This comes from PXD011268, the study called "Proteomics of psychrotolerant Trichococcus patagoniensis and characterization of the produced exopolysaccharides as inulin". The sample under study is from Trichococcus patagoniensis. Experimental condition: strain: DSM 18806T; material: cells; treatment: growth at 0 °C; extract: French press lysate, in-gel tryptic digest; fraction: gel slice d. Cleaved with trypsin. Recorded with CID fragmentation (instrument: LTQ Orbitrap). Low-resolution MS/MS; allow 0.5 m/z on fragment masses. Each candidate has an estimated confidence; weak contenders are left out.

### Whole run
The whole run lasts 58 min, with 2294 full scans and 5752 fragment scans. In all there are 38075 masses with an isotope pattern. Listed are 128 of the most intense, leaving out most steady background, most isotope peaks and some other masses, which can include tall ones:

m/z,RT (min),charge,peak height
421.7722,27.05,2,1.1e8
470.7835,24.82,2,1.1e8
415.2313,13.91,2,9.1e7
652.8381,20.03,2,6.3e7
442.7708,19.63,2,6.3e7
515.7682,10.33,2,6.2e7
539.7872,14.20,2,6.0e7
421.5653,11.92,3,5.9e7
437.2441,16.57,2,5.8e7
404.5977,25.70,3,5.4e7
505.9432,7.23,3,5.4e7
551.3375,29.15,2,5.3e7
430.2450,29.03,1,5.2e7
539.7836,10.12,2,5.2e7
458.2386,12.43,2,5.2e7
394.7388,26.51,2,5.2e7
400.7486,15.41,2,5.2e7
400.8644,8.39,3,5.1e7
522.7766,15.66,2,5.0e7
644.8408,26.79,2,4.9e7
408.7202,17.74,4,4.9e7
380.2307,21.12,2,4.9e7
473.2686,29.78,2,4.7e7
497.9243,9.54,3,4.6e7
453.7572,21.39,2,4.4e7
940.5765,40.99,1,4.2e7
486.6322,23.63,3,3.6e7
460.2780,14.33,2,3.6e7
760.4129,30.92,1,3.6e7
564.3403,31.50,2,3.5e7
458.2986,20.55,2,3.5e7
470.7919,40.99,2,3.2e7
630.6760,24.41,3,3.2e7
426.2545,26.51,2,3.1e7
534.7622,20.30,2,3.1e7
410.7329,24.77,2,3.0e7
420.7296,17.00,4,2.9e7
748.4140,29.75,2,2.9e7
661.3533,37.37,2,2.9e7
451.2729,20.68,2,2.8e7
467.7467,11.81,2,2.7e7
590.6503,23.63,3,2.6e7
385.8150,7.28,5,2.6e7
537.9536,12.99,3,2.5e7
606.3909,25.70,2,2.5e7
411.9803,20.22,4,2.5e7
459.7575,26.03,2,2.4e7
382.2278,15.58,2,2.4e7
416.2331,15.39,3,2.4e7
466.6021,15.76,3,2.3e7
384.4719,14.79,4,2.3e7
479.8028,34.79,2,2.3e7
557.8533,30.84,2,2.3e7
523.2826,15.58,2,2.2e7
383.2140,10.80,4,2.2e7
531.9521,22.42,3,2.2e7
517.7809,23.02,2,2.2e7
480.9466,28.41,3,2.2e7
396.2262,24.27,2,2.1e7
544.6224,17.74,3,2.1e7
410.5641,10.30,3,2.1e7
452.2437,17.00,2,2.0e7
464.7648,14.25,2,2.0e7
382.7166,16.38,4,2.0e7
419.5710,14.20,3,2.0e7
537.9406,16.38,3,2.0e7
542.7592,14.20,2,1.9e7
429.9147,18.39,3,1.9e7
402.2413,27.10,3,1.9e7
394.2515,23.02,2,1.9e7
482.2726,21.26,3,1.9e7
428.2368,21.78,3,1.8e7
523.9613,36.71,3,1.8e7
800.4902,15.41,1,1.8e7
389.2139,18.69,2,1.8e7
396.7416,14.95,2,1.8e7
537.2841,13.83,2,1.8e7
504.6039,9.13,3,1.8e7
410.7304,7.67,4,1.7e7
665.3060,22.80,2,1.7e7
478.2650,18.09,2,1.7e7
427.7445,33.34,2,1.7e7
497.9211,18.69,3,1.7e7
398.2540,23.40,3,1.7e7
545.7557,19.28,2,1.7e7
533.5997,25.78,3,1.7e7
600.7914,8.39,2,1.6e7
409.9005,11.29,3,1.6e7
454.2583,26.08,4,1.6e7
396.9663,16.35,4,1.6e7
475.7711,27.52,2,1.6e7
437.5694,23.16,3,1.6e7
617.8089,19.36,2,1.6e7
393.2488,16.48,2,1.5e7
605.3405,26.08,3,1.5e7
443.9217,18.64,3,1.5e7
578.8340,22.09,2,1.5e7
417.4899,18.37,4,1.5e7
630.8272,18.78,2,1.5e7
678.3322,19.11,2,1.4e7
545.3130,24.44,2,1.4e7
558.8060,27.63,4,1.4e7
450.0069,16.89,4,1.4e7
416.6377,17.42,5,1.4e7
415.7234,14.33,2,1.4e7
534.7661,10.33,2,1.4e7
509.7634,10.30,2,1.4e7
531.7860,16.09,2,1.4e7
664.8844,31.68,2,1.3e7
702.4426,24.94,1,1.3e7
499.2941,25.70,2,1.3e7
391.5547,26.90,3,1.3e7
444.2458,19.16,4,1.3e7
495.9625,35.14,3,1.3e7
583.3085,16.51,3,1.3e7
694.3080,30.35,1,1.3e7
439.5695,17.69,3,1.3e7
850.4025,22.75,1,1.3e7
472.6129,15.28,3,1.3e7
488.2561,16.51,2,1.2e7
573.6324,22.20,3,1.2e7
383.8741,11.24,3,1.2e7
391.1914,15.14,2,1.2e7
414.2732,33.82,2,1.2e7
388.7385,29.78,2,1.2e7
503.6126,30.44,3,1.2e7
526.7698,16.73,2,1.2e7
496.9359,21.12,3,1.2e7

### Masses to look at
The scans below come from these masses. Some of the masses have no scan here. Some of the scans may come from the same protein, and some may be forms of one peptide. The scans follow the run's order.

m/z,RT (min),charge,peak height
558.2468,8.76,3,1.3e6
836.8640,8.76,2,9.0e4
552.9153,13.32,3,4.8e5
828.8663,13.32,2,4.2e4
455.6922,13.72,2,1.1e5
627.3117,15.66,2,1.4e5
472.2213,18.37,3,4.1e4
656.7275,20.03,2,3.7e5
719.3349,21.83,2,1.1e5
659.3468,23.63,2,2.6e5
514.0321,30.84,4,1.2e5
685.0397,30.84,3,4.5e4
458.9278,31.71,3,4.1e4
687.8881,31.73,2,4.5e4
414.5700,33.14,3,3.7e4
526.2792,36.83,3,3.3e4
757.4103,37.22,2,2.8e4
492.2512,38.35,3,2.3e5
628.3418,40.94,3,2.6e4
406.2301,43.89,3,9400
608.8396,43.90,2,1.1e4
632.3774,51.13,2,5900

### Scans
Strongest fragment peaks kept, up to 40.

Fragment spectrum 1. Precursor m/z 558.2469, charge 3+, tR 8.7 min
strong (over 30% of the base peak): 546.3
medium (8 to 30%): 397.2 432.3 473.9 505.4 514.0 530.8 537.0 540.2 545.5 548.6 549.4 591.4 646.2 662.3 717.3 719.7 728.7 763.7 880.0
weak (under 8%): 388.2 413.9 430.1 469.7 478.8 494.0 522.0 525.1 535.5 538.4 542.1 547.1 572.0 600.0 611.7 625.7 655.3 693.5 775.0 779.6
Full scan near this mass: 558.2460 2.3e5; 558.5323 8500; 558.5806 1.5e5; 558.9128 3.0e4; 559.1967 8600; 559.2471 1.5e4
Assignments: 473.9 y4+, 646.2 y6+ +TA, 397.2 y7++ +M[Oxidation], 478.8 y8++ +Y, 535.5 y9++ +N, 717.3 b6+, 880.0 b7+ +Y, 600.0 b10++ +M[Oxidation]TA, 763.7 b13++ +QQA, 662.3 y11-H2O++, 728.7 y12++ or b12++
Best candidate: DTDRDNYM[Oxidation]TAQQAK 99%
Source protein: ATP-dependent Clp protease proteolytic subunit (clpP, A0A2T5IN87)

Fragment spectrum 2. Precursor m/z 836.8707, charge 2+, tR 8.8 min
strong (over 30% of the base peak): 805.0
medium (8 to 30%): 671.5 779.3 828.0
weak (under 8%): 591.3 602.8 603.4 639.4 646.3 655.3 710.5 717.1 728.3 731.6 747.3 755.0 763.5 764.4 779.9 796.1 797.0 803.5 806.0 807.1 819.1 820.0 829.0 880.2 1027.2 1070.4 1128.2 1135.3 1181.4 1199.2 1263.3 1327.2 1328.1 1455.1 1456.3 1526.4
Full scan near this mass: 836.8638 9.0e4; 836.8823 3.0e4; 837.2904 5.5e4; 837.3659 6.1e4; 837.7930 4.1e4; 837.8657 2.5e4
Assignments: 1070.4 y9+, 671.5 y11++ +RD, 779.3 y13++ +TD, 880.2 b7+, 1027.2 b8+ +M[Oxidation], 1128.2 b9+ +T, 1199.2 b10+ +A, 1327.2 b11+ +Q, 1526.4 b13+ +QA, 828.0 parent-H2O++, 1328.1 b11+ isotope
Best candidate: DTDRDNYM[Oxidation]TAQQAK 99%
Source protein: ATP-dependent Clp protease proteolytic subunit (clpP, A0A2T5IN87)

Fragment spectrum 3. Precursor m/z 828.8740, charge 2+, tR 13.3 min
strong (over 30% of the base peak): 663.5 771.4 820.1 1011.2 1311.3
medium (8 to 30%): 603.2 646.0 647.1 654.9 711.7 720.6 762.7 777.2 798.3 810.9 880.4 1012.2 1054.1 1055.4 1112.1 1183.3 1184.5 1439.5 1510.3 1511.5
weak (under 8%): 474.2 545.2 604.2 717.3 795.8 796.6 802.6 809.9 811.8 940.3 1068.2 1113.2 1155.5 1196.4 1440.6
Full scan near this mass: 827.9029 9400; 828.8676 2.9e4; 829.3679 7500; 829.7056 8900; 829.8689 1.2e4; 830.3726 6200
Relative to scan 1, the neutral mass is about 15.99 Da lighter. Shared peaks include scan 1's b6+, b7+, y4+ and y6+.
Assignments: 474.2 y4+, 545.2 y5+ +A, 646.0 y6+ +T, 777.2 y7+ +M, 940.3 y8+ +Y, 1054.1 y9+ +N, 663.5 y11++ +RD, 771.4 y13++ +TD, 603.2 b5+, 717.3 b6+ +N, 880.4 b7+ +Y, 1011.2 b8+ +M, 1112.1 b9+ +T, 1183.3 b10+ +A, 1311.3 b11+ +Q, 1439.5 b12+ +Q, 1510.3 b13+ +A, 720.6 y12++ or b12++, 604.2 b5+ isotope, 647.1 y6+ isotope, 1012.2 b8+ isotope, 1113.2 b9+ isotope
Best candidate: DTDRDNYMTAQQAK 99%
Source protein: ATP-dependent Clp protease proteolytic subunit (clpP, A0A2T5IN87)

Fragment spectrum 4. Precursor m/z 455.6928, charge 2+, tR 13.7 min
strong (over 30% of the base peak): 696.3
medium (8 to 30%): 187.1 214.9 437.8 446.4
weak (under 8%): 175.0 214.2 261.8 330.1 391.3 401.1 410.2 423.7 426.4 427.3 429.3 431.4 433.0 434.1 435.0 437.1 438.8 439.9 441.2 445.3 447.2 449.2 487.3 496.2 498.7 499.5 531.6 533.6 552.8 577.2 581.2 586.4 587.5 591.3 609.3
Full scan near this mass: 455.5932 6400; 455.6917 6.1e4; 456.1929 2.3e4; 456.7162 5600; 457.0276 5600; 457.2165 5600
Assignments: 175.0 y1+ +R, 581.2 y4+ +DMC[Carbamidomethyl], 696.3 y5+ +D, 214.9 b2+ +TI, 330.1 b3+ +D, 445.3 b4+ +D, 449.2 y3-NH3+, 427.3 b4-H2O+, 187.1 a2+, 446.4 parent-H2O++
Best candidate: TIDDMC[Carbamidomethyl]R 95%
Source protein: 5-bromo-4-chloroindolyl phosphate hydrolysis protein (C8U37_101132, A0A2T5IR59)

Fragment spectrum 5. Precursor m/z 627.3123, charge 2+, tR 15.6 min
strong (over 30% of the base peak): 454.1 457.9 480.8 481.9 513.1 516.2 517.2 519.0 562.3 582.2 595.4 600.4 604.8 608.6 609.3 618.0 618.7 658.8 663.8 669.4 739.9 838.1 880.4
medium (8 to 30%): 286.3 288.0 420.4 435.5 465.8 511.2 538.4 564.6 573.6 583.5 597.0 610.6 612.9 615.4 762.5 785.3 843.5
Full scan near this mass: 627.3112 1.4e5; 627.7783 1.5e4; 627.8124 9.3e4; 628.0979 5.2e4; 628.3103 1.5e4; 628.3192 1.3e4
Assignments: no assignments
Best candidate: unidentified

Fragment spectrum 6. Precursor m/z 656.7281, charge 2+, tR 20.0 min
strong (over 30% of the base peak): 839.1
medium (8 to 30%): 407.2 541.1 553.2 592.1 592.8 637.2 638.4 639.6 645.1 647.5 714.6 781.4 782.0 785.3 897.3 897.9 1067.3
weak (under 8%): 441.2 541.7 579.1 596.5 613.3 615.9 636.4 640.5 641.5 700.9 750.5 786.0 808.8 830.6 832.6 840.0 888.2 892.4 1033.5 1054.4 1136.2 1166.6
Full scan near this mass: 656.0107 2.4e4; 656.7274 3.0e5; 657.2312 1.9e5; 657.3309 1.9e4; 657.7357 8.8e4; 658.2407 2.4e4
Assignments: no assignments
Best candidate: no peptide assigned

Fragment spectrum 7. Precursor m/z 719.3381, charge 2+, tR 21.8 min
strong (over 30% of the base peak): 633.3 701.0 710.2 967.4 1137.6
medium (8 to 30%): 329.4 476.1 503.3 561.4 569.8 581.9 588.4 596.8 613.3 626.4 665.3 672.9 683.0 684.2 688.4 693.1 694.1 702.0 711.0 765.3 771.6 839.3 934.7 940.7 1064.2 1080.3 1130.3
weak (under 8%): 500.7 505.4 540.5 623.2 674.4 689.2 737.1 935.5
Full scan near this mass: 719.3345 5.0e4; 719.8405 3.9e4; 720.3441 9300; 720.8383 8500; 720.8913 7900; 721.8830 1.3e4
Assignments: 476.1 y4+, 623.2 y5+ +F, 839.3 y7+ +ES, 967.4 y8+ +Q, 1080.3 y9+ +L, 1137.6 y10+ +G, 633.3 y11++ +Q
Best candidate: ATQGLQESFGEDR 99%
Source protein: Pyruvate dehydrogenase E1 component beta subunit (C8U37_101218, A0A2T5IRC7)

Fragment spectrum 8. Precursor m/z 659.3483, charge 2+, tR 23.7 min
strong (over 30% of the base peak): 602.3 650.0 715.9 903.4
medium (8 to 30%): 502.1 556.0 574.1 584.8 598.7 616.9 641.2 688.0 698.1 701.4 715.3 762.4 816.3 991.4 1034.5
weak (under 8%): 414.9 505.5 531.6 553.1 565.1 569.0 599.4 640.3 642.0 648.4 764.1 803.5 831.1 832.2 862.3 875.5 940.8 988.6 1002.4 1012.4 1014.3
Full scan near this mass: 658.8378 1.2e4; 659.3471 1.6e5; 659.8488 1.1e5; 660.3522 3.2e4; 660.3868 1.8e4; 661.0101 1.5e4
Assignments: 602.3 y5+, 701.4 y6+ +V, 816.3 y7+ +D, 903.4 y8+ +S, 1034.5 y9+ +M, 574.1 y10++ +I, 502.1 b5+, 715.9 b7+ +DV, 698.1 b7-H2O+, 650.0 parent-H2O++
Best candidate: VAIMSDVPQTTR 99%
Source protein: GTPase Era (era, A0A2T5IKB9)

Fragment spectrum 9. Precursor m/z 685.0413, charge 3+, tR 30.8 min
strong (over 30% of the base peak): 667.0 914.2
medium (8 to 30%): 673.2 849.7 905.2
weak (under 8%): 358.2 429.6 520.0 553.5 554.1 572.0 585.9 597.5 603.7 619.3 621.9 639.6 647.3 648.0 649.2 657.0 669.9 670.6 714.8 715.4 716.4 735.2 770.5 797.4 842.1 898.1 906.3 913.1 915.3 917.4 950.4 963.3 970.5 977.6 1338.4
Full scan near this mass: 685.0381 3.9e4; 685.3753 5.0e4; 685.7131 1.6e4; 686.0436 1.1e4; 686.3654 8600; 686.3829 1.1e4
Assignments: 715.4 y6+, 358.2 y6++, 770.5 y12++, 849.7 y14++ +GT, 914.2 y15++ +E, 970.5 y16++ +L, 917.4 b8+, 669.9 b11++ +EEY, 905.2 y15-H2O++ or b15++
Best candidate: LLEGTFQKEEYPVFKPK 90%
Source protein: DeoR family transcriptional regulator (C8U37_11530, A0A2T5IGK1)

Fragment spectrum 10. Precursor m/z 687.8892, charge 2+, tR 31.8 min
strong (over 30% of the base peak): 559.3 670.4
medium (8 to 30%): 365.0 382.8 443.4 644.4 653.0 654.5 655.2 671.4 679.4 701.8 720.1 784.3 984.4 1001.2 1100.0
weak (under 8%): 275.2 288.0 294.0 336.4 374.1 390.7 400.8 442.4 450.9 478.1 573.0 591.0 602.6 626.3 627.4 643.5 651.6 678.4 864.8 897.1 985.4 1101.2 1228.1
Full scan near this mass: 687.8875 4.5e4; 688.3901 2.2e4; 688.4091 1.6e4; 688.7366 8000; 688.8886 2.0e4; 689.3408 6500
Assignments: 275.2 y2+ +QK, 374.1 y3+ +V, 655.2 y6+ +PAL, 784.3 y7+ +E, 984.4 y9+ +SL, 478.1 b5+, 591.0 b6+ +L, 720.1 b7+ +E, 1001.2 b10+ +PAL, 573.0 b6-H2O+, 985.4 y9+ isotope
Best candidate: GAYVSLEPALVQK 99%
Source protein: YlxR domain-containing protein (C8U37_1095, A0A2T5IKA5)

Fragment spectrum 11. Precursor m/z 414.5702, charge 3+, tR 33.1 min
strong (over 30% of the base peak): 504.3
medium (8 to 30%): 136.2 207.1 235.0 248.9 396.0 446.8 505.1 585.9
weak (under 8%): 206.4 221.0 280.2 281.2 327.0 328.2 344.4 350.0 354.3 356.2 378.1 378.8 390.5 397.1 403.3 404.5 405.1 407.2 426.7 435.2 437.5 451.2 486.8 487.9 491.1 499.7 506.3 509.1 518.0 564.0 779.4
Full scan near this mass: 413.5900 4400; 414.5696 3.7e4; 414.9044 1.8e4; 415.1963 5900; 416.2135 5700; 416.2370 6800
Assignments: 779.4 y6+, 446.8 y7++ +I, 504.3 y8++ +D, 585.9 y9++ +Y, 235.0 b2+ +AY, 350.0 b3+ +D, 207.1 a2+, 136.2 imm(Y)
Best candidate: AYDIYSRLLK 90%
Source protein: ATP-dependent Clp protease proteolytic subunit (clpP, A0A2T5IN87)

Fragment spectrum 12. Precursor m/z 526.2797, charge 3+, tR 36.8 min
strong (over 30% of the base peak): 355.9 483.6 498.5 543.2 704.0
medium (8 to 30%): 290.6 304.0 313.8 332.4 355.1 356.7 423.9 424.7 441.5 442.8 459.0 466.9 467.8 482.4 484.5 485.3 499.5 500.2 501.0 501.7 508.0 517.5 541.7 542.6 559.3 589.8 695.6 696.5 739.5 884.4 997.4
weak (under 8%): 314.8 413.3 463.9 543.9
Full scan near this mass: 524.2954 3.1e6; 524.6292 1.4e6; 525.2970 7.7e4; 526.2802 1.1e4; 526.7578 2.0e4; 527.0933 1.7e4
Assignments: 304.0 y2+ +ER, 355.9 y8+++, 589.8 y9++ +L, 704.0 y11++ +DL, 739.5 y12++ +A, 884.4 b8+, 442.8 b8++, 997.4 b9+ +I, 466.9 y7-H2O++
Best candidate: VADLLDKEIFEER 95%
Source protein: Adenylosuccinate synthetase (purA, A0A2T5IIK4)

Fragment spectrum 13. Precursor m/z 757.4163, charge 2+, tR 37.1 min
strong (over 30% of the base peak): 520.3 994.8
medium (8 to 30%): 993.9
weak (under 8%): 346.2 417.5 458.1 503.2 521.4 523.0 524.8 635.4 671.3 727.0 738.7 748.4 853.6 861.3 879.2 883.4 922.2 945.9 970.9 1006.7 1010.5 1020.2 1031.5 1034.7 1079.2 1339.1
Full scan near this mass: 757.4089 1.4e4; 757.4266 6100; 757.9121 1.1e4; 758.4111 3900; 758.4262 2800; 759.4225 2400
Assignments: 520.3 y4+, 994.8 b10+, 503.2 y4-NH3+, 1031.5 y9-NH3+, 748.4 parent-H2O++, 521.4 y4+ isotope
Best candidate: [Gln->pyro-Glu]-QVLAAGISRDPFTR 90%
Source protein: S-ribosylhomocysteine lyase (luxS, A0A2T5IN07)

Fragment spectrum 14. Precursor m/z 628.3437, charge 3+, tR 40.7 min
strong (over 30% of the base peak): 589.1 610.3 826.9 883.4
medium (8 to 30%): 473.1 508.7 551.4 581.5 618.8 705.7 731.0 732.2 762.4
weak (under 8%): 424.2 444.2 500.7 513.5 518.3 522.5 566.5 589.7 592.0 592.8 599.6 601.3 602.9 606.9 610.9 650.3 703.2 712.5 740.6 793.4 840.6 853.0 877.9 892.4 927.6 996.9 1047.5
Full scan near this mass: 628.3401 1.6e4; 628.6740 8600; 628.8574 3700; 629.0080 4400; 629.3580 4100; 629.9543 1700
Assignments: 473.1 y4+, 705.7 b13++, 762.4 b14++ +I, 508.7 b14+++, 826.9 b15++ or y15++, 883.4 b8+ or b16++
Best candidate: TEPRRGDAAPM[Oxidation]VIIELV 50%
Source protein: Large ribosomal subunit protein bL17 (rplQ, A0A2T5IP66), if the peptide is right

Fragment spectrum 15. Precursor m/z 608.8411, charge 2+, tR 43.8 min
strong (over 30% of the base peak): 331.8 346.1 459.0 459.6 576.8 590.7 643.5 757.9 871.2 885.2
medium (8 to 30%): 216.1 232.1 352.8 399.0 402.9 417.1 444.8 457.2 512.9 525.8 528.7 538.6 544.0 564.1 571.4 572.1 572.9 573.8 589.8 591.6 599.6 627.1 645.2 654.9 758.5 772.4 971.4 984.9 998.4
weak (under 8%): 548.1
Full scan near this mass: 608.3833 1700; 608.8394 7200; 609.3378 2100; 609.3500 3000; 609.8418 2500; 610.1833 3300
Assignments: 232.1 y2+ +GR, 346.1 y3+ +N, 459.0 y4+ +L, 572.1 y5+ +I, 643.5 y6+ +A, 772.4 y7+ +E, 885.2 y8+ +L, 998.4 y9+ +I, 331.8 b3+ +M[Oxidation]AI, 645.2 b6+ +LEA, 871.2 b8+ +IL, 627.1 b6-H2O+, 417.1 a4+, 599.6 parent-H2O++
Best candidate: M[Oxidation]AILEAILNGR 99%
Source protein: Aspartate carbamoyltransferase (pyrB, A0A2T5IL26)

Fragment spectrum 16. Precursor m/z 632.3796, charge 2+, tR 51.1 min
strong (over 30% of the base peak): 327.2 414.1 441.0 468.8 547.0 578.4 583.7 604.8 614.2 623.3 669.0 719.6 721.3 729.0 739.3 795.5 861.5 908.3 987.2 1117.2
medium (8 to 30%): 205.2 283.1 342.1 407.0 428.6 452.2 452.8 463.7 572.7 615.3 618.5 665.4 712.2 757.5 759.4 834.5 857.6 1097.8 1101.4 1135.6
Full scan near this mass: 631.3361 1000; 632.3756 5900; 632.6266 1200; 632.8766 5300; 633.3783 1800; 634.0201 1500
Assignments: 407.0 y3+ +FLK, 795.5 y6+ +FLQ, 908.3 y7+ +I, 547.0 y9++ +QG, 468.8 b5+, 729.0 b7+ +FL, 1117.2 b10+ +QFL, 712.2 b7-NH3+, 623.3 parent-H2O++
Best candidate: IGQGIFLQFLK 99%
Source protein: dUTP diphosphatase (C8U37_11174, A0A2T5IJL1)

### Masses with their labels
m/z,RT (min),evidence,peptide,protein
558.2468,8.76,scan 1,DTDRDNYM[Oxidation]TAQQAK,clpP
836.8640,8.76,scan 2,DTDRDNYM[Oxidation]TAQQAK,clpP
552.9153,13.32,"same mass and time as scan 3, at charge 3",DTDRDNYMTAQQAK,clpP
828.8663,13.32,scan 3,DTDRDNYMTAQQAK,clpP
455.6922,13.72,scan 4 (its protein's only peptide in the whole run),TIDDMC[Carbamidomethyl]R,5-bromo-4-chloroindolyl phosphate hydrolysis protein (A0A2T5IR59) (rests on one peptide)
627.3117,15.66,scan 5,unassigned,-
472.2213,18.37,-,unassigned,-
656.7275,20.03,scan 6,unassigned,-
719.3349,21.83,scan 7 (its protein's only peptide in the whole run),ATQGLQESFGEDR,Pyruvate dehydrogenase E1 component beta subunit (A0A2T5IRC7) (rests on one peptide)
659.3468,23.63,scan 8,VAIMSDVPQTTR,era
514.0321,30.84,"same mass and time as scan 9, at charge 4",LLEGTFQKEEYPVFKPK,DeoR family transcriptional regulator (A0A2T5IGK1)
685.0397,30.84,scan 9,LLEGTFQKEEYPVFKPK,DeoR family transcriptional regulator (A0A2T5IGK1)
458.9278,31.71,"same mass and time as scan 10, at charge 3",GAYVSLEPALVQK,YlxR domain-containing protein (A0A2T5IKA5)
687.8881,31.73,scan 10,GAYVSLEPALVQK,YlxR domain-containing protein (A0A2T5IKA5)
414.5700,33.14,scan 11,AYDIYSRLLK,clpP
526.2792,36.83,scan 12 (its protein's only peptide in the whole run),VADLLDKEIFEER,purA (rests on one peptide)
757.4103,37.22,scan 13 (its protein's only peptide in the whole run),[Gln->pyro-Glu]-QVLAAGISRDPFTR,luxS (rests on one peptide)
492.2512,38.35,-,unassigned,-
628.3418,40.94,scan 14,TEPRRGDAAPM[Oxidation]VIIELV (uncertain),"rplQ, if the peptide is right"
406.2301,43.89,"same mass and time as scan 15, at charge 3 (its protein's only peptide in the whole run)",M[Oxidation]AILEAILNGR,pyrB (rests on one peptide)
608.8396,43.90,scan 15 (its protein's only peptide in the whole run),M[Oxidation]AILEAILNGR,pyrB (rests on one peptide)
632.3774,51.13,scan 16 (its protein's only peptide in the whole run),IGQGIFLQFLK,dUTP diphosphatase (A0A2T5IJL1) (rests on one peptide)

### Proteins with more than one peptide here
- Scans 1, 2, 3 and 11: 2 peptides of ATP-dependent Clp protease proteolytic subunit (clpP, A0A2T5IN87). These scans cover residues 17-26 and 168-181 of its 197 residues.